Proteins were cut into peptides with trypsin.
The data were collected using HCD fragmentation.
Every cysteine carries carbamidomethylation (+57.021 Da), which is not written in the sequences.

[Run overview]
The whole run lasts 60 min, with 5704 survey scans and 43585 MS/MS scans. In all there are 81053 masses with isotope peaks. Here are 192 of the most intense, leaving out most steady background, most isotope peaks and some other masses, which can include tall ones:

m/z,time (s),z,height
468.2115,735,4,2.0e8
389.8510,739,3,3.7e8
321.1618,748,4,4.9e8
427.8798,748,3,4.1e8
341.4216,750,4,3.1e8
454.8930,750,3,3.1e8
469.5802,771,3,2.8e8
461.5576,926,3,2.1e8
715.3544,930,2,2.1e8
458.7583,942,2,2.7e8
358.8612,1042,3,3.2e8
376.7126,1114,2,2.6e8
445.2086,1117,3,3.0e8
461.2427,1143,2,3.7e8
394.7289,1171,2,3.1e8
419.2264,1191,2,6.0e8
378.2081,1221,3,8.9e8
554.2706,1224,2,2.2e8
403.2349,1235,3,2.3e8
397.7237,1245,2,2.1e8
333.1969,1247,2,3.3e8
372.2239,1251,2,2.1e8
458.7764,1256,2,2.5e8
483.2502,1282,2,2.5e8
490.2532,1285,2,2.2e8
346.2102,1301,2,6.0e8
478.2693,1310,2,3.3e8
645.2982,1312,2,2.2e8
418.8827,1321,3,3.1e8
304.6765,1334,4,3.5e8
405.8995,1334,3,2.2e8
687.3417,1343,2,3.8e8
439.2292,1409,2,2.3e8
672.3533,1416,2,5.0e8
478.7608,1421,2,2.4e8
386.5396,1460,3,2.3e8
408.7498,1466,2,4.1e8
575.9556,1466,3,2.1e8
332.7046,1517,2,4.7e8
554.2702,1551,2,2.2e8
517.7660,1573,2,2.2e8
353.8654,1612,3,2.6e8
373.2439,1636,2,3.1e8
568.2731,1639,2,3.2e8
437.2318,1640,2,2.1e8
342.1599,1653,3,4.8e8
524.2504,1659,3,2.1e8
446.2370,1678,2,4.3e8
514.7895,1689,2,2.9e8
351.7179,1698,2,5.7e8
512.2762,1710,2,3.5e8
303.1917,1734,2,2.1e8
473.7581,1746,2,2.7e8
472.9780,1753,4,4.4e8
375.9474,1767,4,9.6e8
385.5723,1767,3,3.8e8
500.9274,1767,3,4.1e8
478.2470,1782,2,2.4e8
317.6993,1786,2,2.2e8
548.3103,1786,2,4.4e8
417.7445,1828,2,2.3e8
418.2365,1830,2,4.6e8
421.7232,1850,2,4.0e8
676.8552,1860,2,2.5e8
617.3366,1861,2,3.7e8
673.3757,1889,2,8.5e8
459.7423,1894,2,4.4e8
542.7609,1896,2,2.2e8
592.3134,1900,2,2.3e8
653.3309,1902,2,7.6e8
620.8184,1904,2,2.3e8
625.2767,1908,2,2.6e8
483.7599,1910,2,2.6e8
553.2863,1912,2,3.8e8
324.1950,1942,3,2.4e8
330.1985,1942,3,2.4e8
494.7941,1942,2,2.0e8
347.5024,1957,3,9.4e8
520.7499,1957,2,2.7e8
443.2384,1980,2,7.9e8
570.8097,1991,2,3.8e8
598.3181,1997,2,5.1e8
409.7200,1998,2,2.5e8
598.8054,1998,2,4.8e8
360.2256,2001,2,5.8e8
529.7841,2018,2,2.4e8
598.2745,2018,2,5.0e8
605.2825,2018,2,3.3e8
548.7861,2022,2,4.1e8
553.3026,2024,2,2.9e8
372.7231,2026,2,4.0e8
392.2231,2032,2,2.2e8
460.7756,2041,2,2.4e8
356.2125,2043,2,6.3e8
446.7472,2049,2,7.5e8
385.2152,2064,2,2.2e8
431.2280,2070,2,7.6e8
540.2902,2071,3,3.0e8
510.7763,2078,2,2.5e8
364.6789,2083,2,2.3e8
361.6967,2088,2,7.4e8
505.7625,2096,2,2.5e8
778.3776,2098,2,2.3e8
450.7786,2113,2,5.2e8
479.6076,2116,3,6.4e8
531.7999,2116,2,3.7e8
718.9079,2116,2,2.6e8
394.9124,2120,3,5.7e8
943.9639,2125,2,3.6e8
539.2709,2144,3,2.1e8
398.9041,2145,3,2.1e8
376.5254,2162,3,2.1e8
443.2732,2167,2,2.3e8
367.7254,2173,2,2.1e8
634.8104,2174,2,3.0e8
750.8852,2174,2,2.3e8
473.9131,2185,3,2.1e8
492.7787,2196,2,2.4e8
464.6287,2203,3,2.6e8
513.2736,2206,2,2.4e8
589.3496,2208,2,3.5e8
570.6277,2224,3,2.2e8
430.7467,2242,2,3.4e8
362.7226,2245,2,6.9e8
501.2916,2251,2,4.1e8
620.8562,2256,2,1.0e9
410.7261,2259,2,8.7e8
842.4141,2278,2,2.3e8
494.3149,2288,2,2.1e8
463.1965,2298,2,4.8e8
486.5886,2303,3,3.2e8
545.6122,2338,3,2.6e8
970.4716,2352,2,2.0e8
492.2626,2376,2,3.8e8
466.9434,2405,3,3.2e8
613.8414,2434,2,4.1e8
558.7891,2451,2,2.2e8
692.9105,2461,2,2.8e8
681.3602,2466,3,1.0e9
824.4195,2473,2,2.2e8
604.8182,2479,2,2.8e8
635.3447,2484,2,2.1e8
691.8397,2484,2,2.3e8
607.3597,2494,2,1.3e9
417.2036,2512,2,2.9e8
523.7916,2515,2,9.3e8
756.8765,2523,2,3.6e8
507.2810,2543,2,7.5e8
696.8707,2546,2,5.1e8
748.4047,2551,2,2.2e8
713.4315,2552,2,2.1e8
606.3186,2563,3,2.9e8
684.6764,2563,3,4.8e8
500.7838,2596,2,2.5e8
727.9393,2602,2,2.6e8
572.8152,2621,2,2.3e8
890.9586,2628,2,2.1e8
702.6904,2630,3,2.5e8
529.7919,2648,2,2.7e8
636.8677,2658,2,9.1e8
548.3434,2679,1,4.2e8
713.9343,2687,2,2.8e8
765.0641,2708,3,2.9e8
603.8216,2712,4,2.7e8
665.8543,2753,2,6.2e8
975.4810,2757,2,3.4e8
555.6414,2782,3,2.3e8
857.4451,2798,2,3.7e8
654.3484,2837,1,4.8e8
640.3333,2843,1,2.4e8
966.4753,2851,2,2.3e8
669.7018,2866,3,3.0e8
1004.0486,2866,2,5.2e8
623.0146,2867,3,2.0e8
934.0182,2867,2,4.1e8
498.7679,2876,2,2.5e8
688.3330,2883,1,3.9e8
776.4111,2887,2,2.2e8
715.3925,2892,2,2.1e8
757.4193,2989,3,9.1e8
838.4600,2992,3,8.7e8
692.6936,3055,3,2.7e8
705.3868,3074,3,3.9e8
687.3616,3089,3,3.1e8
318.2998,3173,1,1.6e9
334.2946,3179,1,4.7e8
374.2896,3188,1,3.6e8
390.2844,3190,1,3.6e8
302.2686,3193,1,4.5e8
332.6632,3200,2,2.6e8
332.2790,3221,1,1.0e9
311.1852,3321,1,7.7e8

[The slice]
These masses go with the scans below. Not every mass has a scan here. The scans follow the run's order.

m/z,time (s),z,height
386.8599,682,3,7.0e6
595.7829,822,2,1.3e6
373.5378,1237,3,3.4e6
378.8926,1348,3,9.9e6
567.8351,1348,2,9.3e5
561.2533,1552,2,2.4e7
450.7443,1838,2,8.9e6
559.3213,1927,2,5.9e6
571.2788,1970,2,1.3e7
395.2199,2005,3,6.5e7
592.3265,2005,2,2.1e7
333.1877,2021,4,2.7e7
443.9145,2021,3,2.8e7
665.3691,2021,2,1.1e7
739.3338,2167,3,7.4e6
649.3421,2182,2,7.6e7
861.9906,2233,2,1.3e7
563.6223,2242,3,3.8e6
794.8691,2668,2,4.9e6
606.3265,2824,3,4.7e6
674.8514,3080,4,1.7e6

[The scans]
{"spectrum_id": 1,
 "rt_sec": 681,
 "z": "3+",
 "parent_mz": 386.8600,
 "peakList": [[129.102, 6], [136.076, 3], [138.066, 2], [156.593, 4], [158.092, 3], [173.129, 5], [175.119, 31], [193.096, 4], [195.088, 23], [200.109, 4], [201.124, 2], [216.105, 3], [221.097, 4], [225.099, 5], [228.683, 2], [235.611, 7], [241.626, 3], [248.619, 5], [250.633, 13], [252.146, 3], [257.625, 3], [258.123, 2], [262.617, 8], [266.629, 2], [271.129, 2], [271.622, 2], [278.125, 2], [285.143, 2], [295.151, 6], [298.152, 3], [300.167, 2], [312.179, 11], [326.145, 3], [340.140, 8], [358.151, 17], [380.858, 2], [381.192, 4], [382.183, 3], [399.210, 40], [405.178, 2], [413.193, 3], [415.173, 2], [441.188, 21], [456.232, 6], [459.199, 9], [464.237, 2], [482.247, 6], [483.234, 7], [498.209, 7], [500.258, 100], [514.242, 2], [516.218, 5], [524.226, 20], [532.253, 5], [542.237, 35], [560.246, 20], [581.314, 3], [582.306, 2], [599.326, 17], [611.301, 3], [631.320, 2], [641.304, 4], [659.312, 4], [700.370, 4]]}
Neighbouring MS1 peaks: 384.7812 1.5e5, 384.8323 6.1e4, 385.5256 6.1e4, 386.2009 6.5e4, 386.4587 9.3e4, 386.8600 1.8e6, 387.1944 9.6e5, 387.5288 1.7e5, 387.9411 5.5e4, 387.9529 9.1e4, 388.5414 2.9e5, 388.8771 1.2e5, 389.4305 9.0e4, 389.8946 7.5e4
Top hit: HGYTTVTSHR
Certainty: 0.99
Identified fragments: 500.258 is y(4), 399.210 is y(3), 542.237 is b(5)-H2O, 175.119 is y(1), 195.088 is b(2), 441.188 is b(4)-H2O, 560.246 is b(5), 358.151 is b(3), 599.326 is y(5), 250.633 is y(4)^2, 312.179 is y(2), 459.199 is b(4), 340.140 is b(3)-H2O, 483.234 is y(4)-NH3, 482.247 is y(4)-H2O, 295.151 is y(2)-NH3, 173.129 is internal TV-CO, 532.253 is a(5), 225.099 is internal SH, 156.593 is y(2)^2, 659.312 is b(6), 221.097 is b(4)-H2O^2, 200.109 is y(3)^2, 700.370 is y(6), 641.304 is b(6)-H2O, 241.626 is y(4)-H2O^2, 136.076 is imm. Y, 158.092 is y(1)-NH3, 382.183 is y(3)-NH3, 581.314 is y(5)-H2O, 326.145 is internal TSH, 631.320 is a(6), 271.622 is b(5)-H2O^2, 582.306 is y(5)-NH3, 201.124 is internal TV, 300.167 is y(5)^2, 380.858 is parent-H2O^3

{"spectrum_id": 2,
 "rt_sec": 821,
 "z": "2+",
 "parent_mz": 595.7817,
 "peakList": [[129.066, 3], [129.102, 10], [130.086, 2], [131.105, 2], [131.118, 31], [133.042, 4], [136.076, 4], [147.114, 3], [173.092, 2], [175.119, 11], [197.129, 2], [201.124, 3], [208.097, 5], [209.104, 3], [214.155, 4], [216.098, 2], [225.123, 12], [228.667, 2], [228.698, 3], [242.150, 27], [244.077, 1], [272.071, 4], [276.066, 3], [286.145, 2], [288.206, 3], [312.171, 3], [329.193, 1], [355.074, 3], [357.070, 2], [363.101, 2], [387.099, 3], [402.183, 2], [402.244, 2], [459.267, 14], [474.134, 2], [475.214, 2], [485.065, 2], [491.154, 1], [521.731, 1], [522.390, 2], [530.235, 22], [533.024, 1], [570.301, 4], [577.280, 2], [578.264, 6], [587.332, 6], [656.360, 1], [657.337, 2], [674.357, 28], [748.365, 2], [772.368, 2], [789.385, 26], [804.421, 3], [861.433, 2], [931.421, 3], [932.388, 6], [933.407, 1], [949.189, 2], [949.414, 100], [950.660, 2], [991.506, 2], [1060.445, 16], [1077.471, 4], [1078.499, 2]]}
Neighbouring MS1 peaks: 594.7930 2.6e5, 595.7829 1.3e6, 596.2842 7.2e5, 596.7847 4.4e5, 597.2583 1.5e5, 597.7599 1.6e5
Top hit: LQCDSQGNLR
Certainty: 0.99
Identified fragments: 949.414 is y(8), 674.357 is y(6), 242.150 is b(2), 789.385 is y(7), 530.235 is y(9)-H2O^2, 1060.445 is y(9)-NH3, 459.267 is y(4), 225.123 is b(2)-NH3, 175.119 is y(1), 587.332 is y(5), 932.388 is y(8)-NH3, 1077.471 is y(9), 133.042 is imm. C(cam), 570.301 is y(5)-NH3, 214.155 is a(2), 288.206 is y(2), 276.066 is internal CD, 216.098 is internal SQ, 402.183 is b(3), 475.214 is y(8)^2, 772.368 is y(7)-NH3, 402.244 is y(3), 657.337 is y(6)-NH3, 491.154 is internal QCDS

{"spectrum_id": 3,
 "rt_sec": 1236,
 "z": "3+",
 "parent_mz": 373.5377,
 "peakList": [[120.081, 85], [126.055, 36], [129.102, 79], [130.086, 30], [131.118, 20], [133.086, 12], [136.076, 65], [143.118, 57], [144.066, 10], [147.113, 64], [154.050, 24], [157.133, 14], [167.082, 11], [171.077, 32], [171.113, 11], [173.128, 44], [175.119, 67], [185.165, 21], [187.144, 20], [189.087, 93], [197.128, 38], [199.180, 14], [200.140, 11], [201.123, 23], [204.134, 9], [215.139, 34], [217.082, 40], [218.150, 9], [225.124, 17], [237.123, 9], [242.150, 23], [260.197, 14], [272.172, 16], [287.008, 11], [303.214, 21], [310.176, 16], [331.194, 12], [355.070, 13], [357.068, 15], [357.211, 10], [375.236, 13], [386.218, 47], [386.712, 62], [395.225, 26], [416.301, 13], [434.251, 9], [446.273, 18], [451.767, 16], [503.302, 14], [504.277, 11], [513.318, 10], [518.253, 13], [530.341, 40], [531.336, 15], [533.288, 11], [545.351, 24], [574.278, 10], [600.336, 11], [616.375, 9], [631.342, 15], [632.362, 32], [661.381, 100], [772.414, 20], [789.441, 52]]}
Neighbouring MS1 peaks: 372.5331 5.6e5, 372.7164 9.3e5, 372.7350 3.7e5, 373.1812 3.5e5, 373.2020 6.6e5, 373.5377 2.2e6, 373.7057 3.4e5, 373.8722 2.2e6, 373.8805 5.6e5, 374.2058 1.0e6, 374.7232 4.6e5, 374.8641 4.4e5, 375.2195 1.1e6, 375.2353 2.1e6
Top hit: SEIQMNIKR
Certainty: 0.99
Identified fragments: 661.381 is y(5), 189.087 is a(2), 175.119 is y(1), 386.712 is y(6)-NH3^2, 789.441 is y(6), 217.082 is b(2), 530.341 is y(4), 395.225 is y(6)^2, 303.214 is y(2), 772.414 is y(6)-NH3, 451.767 is y(7)^2, 416.301 is y(3), 331.194 is y(5)^2, 200.140 is y(3)-NH3^2, 513.318 is y(4)-NH3

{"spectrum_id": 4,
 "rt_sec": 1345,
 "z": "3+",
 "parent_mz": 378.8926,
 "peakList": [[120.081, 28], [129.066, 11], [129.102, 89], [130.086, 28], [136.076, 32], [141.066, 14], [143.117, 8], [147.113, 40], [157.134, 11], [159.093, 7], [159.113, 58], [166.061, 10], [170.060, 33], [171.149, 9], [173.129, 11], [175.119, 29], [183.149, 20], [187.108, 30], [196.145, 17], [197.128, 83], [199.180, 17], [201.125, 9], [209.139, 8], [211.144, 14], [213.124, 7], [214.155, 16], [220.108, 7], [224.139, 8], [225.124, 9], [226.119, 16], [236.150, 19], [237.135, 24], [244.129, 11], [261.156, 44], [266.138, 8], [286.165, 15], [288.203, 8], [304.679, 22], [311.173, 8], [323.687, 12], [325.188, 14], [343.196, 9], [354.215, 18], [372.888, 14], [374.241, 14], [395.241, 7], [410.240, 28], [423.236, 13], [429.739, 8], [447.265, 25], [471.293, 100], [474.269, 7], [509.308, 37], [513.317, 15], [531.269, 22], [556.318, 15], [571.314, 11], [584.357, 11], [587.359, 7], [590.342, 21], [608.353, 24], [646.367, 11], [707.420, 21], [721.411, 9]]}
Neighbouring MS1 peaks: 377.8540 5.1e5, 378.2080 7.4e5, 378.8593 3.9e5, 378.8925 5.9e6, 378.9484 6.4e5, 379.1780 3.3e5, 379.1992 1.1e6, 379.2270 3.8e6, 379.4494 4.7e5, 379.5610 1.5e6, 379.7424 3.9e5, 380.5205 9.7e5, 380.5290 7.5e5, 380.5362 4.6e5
Top hit: QLSVVHPINK
Certainty: 0.99
Identified fragments: 471.293 is y(4), 129.102 is y(1)-H2O, 261.156 is y(2), 147.113 is y(1), 509.308 is b(5)-H2O, 410.240 is b(4)-H2O, 130.086 is y(1)-NH3, 447.265 is y(8)^2, 608.353 is y(5), 304.679 is y(5)^2, 707.420 is y(6), 236.150 is y(4)^2, 354.215 is y(6)^2, 214.155 is a(2), 325.188 is internal PIN, 374.241 is y(3), 372.888 is parent-H2O^3, 423.236 is internal SVVH, 323.687 is b(6)-H2O^2, 244.129 is y(2)-NH3, 646.367 is b(6)-H2O, 225.124 is b(2)-NH3, 311.173 is b(3)-H2O, 224.139 is b(2)-H2O

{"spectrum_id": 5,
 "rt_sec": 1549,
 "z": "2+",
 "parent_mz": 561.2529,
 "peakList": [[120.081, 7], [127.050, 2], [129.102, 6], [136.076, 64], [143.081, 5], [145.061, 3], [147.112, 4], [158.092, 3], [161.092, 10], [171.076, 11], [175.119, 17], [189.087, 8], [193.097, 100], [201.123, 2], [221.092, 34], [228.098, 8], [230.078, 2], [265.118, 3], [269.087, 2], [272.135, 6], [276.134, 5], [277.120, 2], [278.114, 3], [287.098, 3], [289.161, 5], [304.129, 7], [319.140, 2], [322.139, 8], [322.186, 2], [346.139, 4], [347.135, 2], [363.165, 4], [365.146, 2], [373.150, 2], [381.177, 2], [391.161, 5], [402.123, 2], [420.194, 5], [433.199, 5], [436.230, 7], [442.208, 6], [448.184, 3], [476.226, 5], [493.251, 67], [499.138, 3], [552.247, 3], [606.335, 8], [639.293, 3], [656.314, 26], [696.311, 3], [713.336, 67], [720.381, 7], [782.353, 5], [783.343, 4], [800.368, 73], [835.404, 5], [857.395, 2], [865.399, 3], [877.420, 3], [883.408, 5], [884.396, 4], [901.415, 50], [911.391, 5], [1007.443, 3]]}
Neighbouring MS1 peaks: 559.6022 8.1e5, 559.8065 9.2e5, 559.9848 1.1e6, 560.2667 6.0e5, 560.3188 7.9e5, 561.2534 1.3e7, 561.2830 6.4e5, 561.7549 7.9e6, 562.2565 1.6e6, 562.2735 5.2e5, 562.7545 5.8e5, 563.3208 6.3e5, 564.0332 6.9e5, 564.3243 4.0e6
Top hit: GYTSGYGFNR
Certainty: 0.99
Identified fragments: 193.097 is a(2), 800.368 is y(7), 493.251 is y(4), 713.336 is y(6), 136.076 is imm. Y, 901.415 is y(8), 221.092 is b(2), 656.314 is y(5), 175.119 is y(1), 171.076 is internal TS-H2O, 161.092 is internal TS-CO, 322.139 is b(3), 189.087 is internal TS, 436.230 is y(3), 304.129 is b(3)-H2O, 120.081 is imm. F, 442.208 is y(8)-H2O^2, 272.135 is y(2)-NH3, 782.353 is y(7)-H2O, 476.226 is y(4)-NH3, 289.161 is y(2), 883.408 is y(8)-H2O, 391.161 is b(4)-H2O, 783.343 is y(7)-NH3, 884.396 is y(8)-NH3, 696.311 is y(6)-NH3, 448.184 is b(5)-H2O, 552.247 is parent-H2O^2, 265.118 is internal YT, 145.061 is internal SG, 278.114 is internal GYG, 158.092 is y(1)-NH3, 639.293 is y(5)-NH3, 127.050 is internal SG-H2O, 319.140 is internal GFN, 365.146 is internal SGYG

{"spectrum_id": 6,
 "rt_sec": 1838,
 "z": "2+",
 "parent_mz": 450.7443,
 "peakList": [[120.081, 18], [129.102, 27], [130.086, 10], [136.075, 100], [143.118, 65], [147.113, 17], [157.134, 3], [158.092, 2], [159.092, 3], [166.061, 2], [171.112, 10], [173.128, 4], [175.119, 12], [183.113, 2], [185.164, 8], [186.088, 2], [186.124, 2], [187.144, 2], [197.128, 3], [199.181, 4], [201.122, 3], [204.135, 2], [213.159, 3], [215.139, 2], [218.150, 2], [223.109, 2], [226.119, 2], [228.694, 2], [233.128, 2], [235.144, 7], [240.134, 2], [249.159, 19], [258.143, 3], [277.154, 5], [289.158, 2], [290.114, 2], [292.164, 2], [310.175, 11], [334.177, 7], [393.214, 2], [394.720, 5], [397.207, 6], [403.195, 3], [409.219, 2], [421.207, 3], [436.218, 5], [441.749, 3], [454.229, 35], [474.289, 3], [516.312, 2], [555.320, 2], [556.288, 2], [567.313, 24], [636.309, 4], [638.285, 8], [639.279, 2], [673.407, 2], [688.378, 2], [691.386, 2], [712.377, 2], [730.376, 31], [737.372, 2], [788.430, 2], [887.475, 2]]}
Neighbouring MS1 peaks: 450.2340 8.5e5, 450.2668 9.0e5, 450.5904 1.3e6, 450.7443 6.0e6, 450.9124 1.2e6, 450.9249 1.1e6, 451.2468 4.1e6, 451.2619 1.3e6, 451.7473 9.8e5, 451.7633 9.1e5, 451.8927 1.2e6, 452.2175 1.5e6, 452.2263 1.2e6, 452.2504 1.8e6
Top hit: GLYIGSYK
Certainty: 0.95
Identified fragments: 136.075 is imm. Y, 143.118 is a(2), 454.229 is y(4), 730.376 is y(6), 129.102 is y(1)-H2O, 567.313 is y(5), 249.159 is internal LY-CO, 147.113 is y(1), 310.175 is y(2), 171.112 is b(2), 130.086 is y(1)-NH3, 334.177 is b(3), 397.207 is y(3), 436.218 is y(4)-H2O, 277.154 is internal LY, 421.207 is internal YIGS, 258.143 is internal IGS, 292.164 is y(2)-H2O, 240.134 is internal IGS-H2O

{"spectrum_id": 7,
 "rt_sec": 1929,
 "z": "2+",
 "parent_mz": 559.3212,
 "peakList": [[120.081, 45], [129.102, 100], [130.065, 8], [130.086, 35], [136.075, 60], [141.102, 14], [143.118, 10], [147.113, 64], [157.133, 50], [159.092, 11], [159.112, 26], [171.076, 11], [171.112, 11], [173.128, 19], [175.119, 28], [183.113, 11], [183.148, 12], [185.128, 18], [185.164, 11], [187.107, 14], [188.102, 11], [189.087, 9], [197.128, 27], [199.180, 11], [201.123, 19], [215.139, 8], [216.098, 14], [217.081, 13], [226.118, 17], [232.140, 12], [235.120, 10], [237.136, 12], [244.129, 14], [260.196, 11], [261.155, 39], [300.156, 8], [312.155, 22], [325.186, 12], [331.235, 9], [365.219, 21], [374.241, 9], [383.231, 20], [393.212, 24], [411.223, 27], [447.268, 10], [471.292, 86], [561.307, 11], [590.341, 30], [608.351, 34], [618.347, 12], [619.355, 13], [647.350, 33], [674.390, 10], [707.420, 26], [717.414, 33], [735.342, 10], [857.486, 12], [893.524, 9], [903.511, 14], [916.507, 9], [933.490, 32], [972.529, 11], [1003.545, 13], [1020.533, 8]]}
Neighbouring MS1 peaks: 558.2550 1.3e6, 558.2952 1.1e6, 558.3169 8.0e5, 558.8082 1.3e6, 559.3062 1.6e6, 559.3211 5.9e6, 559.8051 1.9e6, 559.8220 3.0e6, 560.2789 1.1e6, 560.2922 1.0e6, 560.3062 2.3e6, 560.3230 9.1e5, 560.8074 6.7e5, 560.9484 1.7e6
Against scan 4, this peptide measures about 17.03 Da lighter. Recurring here: scan 4's y(1), y(2), y(3), y(4), y(5), y(6) and y(8)^2.
Top hit: (pyro)-QLSVVHPINK
Certainty: 0.99
Identified fragments: 129.102 is y(1)-H2O, 471.292 is y(4), 147.113 is y(1), 261.155 is y(2), 130.086 is y(1)-NH3, 608.351 is y(5), 647.350 is b(6), 197.128 is a(2), 411.223 is b(4), 707.420 is y(6), 393.212 is b(4)-H2O, 312.155 is b(3), 383.231 is a(4), 244.129 is y(2)-NH3, 619.355 is a(6), 325.186 is internal PIN, 857.486 is b(8), 447.268 is y(8)^2, 893.524 is y(8), 374.241 is y(3)

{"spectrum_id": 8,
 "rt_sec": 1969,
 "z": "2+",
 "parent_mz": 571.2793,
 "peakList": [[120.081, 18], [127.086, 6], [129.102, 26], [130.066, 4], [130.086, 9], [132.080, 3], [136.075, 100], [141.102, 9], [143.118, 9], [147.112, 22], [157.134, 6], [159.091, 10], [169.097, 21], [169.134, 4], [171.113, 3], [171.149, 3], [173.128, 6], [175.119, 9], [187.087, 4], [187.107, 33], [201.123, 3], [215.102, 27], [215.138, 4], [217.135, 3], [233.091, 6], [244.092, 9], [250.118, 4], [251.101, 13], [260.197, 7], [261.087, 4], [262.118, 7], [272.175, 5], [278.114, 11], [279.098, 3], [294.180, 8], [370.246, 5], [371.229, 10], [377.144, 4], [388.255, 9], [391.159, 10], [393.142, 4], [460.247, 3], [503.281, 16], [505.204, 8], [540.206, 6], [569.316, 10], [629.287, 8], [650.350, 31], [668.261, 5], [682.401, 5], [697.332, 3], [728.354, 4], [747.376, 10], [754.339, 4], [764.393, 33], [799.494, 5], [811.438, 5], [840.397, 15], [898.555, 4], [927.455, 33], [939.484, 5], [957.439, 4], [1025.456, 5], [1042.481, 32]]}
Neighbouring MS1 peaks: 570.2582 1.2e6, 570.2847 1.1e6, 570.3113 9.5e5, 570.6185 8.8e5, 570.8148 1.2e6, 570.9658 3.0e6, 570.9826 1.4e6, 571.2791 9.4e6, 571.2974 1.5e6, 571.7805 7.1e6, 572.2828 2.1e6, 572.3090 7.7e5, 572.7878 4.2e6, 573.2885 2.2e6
Top hit: VDYNFDQIK
Certainty: 0.99
Identified fragments: 136.075 is imm. Y, 764.393 is y(6), 927.455 is y(7), 187.107 is a(2), 1042.481 is y(8), 650.350 is y(5), 215.102 is b(2), 129.102 is y(1)-H2O, 147.112 is y(1), 120.081 is imm. F, 503.281 is y(4), 251.101 is internal DY-CO, 278.114 is internal YN, 371.229 is y(3)-NH3, 391.159 is internal FDQ, 130.086 is y(1)-NH3, 244.092 is internal DQ, 388.255 is y(3), 505.204 is internal NFDQ, 260.197 is y(2), 262.118 is internal NF, 540.206 is internal DYNF, 370.246 is y(3)-H2O, 1025.456 is y(8)-NH3, 393.142 is internal DYN, 250.118 is internal YN-CO, 377.144 is internal NFD, 279.098 is internal DY

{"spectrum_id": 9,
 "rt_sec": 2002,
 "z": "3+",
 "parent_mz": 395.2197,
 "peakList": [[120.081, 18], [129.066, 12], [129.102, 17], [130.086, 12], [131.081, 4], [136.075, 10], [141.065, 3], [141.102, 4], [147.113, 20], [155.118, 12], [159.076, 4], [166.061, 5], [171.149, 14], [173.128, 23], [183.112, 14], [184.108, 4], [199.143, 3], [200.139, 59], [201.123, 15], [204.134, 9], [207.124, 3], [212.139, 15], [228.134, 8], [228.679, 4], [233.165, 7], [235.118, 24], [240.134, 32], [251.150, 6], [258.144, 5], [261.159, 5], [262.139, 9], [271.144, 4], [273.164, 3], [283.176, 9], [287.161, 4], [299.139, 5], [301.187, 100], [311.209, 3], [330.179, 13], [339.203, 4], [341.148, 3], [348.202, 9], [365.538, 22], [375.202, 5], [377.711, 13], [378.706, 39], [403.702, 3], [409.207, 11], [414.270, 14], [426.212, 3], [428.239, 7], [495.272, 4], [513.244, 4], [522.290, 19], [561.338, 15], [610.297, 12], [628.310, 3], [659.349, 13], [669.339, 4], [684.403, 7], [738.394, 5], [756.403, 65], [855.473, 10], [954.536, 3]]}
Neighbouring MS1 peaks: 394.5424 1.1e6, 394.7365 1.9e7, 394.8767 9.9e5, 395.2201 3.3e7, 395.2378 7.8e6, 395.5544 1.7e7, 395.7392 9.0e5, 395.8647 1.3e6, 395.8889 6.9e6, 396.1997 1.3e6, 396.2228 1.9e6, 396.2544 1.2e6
Top hit: AGTVVPHLFDK
Certainty: 0.99
Identified fragments: 756.403 is y(6), 378.706 is y(6)^2, 240.134 is internal GTV-H2O, 147.113 is y(1), 522.290 is y(4), 120.081 is imm. F, 129.102 is y(1)-H2O, 659.349 is y(5), 330.179 is y(5)^2, 130.086 is y(1)-NH3, 610.297 is internal PHLFD, 129.066 is b(2), 409.207 is y(3), 855.473 is y(7), 262.139 is y(2), 348.202 is internal PHL, 428.239 is y(7)^2, 258.144 is internal GTV, 738.394 is y(6)-H2O, 513.244 is internal HLFD, 495.272 is internal PHLF, 954.536 is y(8)

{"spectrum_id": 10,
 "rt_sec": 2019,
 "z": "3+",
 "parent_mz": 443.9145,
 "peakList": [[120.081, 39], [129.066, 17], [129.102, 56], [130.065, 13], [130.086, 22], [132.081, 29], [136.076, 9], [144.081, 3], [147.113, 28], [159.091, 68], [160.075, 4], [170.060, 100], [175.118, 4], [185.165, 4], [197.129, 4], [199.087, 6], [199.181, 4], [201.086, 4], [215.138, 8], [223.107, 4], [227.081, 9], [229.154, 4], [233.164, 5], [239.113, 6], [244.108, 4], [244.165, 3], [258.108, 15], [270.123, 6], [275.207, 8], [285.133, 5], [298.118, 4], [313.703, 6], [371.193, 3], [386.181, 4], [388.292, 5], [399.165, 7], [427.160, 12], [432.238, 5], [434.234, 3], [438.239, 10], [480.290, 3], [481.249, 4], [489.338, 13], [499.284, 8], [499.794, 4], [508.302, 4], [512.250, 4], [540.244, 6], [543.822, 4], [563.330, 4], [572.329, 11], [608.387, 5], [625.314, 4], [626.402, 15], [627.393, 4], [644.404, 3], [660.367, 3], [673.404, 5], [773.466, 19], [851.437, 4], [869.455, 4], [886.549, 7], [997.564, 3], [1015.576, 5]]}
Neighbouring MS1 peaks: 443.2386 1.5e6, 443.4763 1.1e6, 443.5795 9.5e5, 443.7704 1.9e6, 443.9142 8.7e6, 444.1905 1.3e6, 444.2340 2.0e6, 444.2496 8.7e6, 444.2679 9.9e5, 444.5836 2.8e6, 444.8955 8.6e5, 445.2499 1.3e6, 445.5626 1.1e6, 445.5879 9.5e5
Top hit: WGAEIFHTLKK
Certainty: 0.99
Identified fragments: 159.091 is imm. W, 129.102 is y(1)-H2O, 120.081 is imm. F, 147.113 is y(1), 130.086 is y(1)-NH3, 773.466 is y(6), 129.066 is internal GA, 258.108 is internal GAE, 626.402 is y(5), 489.338 is y(4), 572.329 is y(10)^2, 438.239 is parent-NH3^3, 215.138 is internal TL, 275.207 is y(2), 886.549 is y(7), 239.113 is internal HT, 313.703 is y(5)^2, 285.133 is internal FH, 608.387 is y(5)-H2O, 388.292 is y(3), 386.181 is internal FHT, 197.129 is internal TL-H2O, 499.794 is y(8)-NH3^2, 201.086 is internal AE, 543.822 is y(9)^2, 508.302 is y(8)^2, 244.108 is b(2), 563.330 is y(10)-H2O^2, 480.290 is internal HTLK, 371.193 is internal GAEI

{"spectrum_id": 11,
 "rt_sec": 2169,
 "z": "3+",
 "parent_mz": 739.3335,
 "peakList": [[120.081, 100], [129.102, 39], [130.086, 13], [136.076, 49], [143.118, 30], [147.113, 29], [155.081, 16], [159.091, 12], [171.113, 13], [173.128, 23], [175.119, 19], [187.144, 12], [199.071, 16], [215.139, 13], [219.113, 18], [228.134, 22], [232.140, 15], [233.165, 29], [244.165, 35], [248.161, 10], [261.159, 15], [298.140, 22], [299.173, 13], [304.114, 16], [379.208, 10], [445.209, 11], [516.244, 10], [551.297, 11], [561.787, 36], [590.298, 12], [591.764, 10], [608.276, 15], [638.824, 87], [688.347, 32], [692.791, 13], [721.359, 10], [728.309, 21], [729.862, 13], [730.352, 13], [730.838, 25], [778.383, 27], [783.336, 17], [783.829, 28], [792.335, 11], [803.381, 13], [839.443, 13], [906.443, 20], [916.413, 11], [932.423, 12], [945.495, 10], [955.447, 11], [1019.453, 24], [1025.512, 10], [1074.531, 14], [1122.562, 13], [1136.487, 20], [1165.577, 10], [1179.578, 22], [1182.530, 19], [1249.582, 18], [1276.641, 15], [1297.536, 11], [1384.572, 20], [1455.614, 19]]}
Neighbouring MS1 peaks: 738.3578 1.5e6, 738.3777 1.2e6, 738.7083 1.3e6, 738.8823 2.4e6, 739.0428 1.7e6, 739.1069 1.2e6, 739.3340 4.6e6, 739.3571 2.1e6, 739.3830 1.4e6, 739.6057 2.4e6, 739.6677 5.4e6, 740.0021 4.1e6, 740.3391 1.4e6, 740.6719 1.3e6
Top hit: ESVFAVQASDYSEDHTAFGR
Certainty: 0.99
Identified fragments: 120.081 is imm. F, 136.076 is imm. Y, 688.347 is y(6), 783.829 is y(14)-NH3^2, 1019.453 is y(9), 298.140 is b(3)-H2O, 728.309 is y(13)^2, 1384.572 is y(12), 175.119 is y(1), 1182.530 is y(10), 1455.614 is y(13), 783.336 is y(14)-H2O^2, 199.071 is b(2)-H2O, 232.140 is y(2), 692.791 is y(12)^2, 299.173 is internal AVQ, 803.381 is y(7), 932.423 is y(8), 445.209 is b(4)-H2O, 551.297 is y(5), 1297.536 is y(11), 792.335 is y(14)^2, 379.208 is y(3), 591.764 is y(10)^2, 516.244 is b(5)-H2O

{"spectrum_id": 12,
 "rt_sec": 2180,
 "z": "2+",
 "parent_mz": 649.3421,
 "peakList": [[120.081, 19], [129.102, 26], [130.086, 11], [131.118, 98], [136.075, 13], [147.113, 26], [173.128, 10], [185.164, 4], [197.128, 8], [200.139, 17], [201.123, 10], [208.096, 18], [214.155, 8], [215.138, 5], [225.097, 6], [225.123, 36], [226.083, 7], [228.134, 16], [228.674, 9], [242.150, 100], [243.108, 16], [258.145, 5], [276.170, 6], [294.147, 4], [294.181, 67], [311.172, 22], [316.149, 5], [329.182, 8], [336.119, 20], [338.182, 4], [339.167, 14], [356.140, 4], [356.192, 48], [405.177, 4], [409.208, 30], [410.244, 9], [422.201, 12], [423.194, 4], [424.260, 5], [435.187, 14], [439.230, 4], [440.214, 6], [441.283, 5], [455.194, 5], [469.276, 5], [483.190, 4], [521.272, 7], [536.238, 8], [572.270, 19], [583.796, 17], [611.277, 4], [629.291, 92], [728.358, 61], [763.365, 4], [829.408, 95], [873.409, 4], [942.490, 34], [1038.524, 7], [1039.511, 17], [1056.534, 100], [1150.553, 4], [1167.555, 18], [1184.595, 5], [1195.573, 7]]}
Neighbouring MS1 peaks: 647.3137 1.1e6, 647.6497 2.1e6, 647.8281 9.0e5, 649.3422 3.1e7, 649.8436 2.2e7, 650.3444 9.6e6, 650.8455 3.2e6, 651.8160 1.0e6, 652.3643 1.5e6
Top hit: LQNLTVGYDFK
Certainty: 0.99
Identified fragments: 242.150 is b(2), 1056.534 is y(9), 829.408 is y(7), 629.291 is y(5), 294.181 is y(2), 728.358 is y(6), 356.192 is b(3), 225.123 is b(2)-NH3, 942.490 is y(8), 409.208 is y(3), 129.102 is y(1)-H2O, 147.113 is y(1), 311.172 is internal NLT-H2O, 336.119 is internal GYD, 572.270 is y(4), 120.081 is imm. F, 1167.555 is y(10)-NH3, 583.796 is y(10)-H2O^2, 200.139 is internal NL-CO, 1039.511 is y(9)-NH3, 243.108 is internal QN, 228.134 is internal NL, 435.187 is internal VGYD, 339.167 is b(3)-NH3, 136.075 is imm. Y, 130.086 is y(1)-NH3, 173.128 is internal TV-CO, 201.123 is internal TV, 329.182 is internal NLT, 197.128 is internal LT-H2O, 214.155 is a(2), 1038.524 is y(9)-H2O, 276.170 is y(2)-H2O, 441.283 is a(4), 258.145 is internal TVG, 215.138 is internal LT, 1184.595 is y(10), 469.276 is b(4), 611.277 is y(5)-H2O, 338.182 is b(3)-H2O, 483.190 is internal GYDF

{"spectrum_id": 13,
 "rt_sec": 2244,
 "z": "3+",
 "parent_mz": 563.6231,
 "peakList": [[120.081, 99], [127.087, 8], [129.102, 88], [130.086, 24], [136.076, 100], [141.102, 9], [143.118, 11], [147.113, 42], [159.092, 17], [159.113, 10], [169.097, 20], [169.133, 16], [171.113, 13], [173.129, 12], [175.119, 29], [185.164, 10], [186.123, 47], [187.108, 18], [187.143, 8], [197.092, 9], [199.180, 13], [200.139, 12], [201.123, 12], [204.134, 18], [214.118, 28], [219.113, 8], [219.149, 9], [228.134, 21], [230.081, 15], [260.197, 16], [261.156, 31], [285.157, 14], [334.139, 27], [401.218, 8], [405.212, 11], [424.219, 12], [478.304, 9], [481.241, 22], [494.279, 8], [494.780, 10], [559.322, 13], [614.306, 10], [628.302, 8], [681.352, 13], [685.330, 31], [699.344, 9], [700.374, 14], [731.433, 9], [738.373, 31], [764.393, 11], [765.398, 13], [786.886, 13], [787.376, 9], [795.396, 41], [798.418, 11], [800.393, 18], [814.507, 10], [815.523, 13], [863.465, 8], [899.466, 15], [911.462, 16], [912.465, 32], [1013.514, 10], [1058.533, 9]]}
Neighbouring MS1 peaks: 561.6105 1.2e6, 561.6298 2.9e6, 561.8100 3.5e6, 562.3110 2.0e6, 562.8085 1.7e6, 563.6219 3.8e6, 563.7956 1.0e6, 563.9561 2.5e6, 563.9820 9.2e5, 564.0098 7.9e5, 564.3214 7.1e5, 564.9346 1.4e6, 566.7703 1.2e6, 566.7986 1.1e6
Top hit: VNNFRPYLGFGYGGK
Certainty: 0.99
Identified fragments: 136.076 is imm. Y, 120.081 is imm. F, 129.102 is y(1)-H2O, 186.123 is a(2), 147.113 is y(1), 795.396 is y(14)^2, 685.330 is y(7), 261.156 is y(3), 738.373 is y(13)^2, 214.118 is b(2), 130.086 is y(1)-NH3, 481.241 is y(5), 204.134 is y(2), 187.108 is y(2)-NH3, 786.886 is y(14)-NH3^2, 171.113 is internal LG, 681.352 is y(12)^2, 424.219 is y(4), 798.418 is y(8), 143.118 is internal LG-CO, 614.306 is b(5)-NH3, 197.092 is b(2)-NH3, 1058.533 is y(10), 628.302 is y(6)

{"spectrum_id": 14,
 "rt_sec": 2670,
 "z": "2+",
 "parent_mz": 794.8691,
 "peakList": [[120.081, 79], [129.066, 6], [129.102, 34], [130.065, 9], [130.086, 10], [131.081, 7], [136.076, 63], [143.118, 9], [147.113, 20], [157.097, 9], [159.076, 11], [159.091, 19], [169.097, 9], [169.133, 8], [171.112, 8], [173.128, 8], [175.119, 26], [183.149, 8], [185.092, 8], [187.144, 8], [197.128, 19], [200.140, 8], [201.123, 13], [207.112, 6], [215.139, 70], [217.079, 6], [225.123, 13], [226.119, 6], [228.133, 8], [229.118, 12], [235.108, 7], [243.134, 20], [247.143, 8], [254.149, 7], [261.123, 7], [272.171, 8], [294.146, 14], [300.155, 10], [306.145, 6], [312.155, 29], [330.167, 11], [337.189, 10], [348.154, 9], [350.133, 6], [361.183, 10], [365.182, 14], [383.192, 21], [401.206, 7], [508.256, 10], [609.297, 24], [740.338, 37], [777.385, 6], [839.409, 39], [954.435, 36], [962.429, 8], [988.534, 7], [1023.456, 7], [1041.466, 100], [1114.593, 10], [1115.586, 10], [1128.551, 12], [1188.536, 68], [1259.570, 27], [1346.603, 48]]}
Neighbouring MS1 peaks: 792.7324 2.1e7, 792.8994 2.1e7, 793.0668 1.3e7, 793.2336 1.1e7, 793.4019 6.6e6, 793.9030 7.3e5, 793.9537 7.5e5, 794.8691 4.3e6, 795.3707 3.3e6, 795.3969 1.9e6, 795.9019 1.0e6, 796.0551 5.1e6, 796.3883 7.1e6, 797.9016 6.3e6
Top hit: ELSAFSDVMTFGER
Certainty: 0.99
Identified fragments: 1041.466 is y(9), 120.081 is imm. F, 215.139 is a(2), 1188.536 is y(10), 1346.603 is y(12), 839.409 is y(7), 740.338 is y(6), 954.435 is y(8), 312.155 is b(3)-H2O, 1259.570 is y(11), 175.119 is y(1), 609.297 is y(5), 383.192 is b(4)-H2O, 243.134 is b(2), 201.123 is internal LS, 225.123 is b(2)-H2O, 159.076 is internal SA, 330.167 is b(3), 361.183 is y(3), 508.256 is y(4), 173.128 is internal LS-CO, 962.429 is b(9)-H2O, 235.108 is internal FS, 1023.456 is y(9)-H2O, 131.081 is internal SA-CO, 401.206 is b(4), 350.133 is internal FSD, 306.145 is internal SAF, 207.112 is internal FS-CO

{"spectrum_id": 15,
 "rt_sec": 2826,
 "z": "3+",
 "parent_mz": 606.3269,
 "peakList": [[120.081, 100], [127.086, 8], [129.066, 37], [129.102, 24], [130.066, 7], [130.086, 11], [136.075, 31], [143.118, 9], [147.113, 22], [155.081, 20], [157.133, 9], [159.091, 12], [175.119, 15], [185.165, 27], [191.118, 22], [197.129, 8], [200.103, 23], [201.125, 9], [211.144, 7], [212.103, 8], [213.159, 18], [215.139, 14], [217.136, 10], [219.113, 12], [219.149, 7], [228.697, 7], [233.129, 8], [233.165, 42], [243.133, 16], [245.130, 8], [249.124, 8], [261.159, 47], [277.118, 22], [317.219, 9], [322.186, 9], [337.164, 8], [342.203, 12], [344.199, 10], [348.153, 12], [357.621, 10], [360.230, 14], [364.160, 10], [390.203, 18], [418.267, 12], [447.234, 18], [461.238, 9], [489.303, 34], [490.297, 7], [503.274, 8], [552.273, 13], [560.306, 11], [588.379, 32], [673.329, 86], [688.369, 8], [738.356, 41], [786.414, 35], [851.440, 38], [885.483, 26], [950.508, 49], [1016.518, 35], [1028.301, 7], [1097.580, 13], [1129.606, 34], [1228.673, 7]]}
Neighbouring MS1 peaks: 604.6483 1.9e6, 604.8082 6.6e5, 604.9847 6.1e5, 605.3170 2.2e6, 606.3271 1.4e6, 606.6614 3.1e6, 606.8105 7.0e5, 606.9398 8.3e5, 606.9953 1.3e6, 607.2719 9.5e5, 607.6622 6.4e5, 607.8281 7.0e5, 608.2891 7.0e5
Top hit: GAAFELVIMVLPEHYK
Certainty: 0.99
Identified fragments: 120.081 is imm. F, 673.329 is y(5), 129.066 is b(2), 1016.518 is y(8), 786.414 is y(6), 1129.606 is y(9), 136.075 is imm. Y, 885.483 is y(7), 129.102 is y(1)-H2O, 200.103 is b(3), 147.113 is y(1), 447.234 is y(3), 390.203 is internal FEL, 342.203 is internal ELV, 348.153 is internal AFE, 130.086 is y(1)-NH3, 364.160 is internal PEH, 344.199 is internal VIM, 461.238 is internal AFEL, 337.164 is y(5)^2, 688.369 is b(7), 1228.673 is y(10)

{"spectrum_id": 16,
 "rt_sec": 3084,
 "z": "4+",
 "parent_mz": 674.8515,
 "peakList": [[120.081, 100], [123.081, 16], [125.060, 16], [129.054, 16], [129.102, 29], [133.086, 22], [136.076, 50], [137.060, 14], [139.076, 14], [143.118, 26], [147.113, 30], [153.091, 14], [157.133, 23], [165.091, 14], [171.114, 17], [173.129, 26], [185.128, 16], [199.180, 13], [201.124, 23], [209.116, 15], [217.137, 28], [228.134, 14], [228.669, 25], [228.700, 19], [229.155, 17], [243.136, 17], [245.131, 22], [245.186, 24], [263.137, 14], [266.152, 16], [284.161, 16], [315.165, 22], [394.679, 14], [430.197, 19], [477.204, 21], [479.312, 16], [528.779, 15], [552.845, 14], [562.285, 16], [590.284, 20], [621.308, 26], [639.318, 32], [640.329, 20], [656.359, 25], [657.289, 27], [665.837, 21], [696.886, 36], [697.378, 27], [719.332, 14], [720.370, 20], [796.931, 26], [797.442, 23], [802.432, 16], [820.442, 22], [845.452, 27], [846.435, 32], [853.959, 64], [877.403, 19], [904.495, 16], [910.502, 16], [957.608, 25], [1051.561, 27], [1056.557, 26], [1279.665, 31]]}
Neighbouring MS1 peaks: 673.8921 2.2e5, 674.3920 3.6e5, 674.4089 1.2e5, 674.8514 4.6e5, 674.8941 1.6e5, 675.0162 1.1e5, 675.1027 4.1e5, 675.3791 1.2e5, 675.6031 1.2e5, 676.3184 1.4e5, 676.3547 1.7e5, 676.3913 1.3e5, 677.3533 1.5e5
Top hit: M(ox)LTDLESAINSLIEVFHKYSLEK
Certainty: 0.99
Identified fragments: 120.081 is imm. F, 853.959 is y(14)^2, 136.076 is imm. Y, 696.886 is y(11)^2, 1279.665 is y(10), 147.113 is y(1), 129.102 is y(1)-H2O, 1051.561 is y(8), 845.452 is y(14)-NH3^2, 796.931 is y(13)^2, 315.165 is internal INS, 477.204 is b(4), 640.329 is y(10)^2, 590.284 is b(5), 877.403 is b(8), 910.502 is y(15)^2, 904.495 is y(7), 719.332 is b(6)

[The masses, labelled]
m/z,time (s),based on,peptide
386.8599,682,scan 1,HGYTTVTSHR
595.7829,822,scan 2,LQCDSQGNLR
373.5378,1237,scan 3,SEIQMNIKR
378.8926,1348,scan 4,QLSVVHPINK
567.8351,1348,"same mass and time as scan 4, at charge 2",QLSVVHPINK
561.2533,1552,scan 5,GYTSGYGFNR
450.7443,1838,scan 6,GLYIGSYK
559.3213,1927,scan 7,(pyro)-QLSVVHPINK
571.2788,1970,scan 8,VDYNFDQIK
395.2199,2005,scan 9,AGTVVPHLFDK
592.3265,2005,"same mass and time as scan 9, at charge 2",AGTVVPHLFDK
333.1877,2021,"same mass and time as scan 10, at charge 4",WGAEIFHTLKK
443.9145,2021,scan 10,WGAEIFHTLKK
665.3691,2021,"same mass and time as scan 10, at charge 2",WGAEIFHTLKK
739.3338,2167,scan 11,ESVFAVQASDYSEDHTAFGR
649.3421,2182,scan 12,LQNLTVGYDFK
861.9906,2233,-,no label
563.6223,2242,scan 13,VNNFRPYLGFGYGGK
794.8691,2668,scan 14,ELSAFSDVMTFGER
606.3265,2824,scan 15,GAAFELVIMVLPEHYK
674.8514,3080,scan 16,M(ox)LTDLESAINSLIEVFHKYSLEK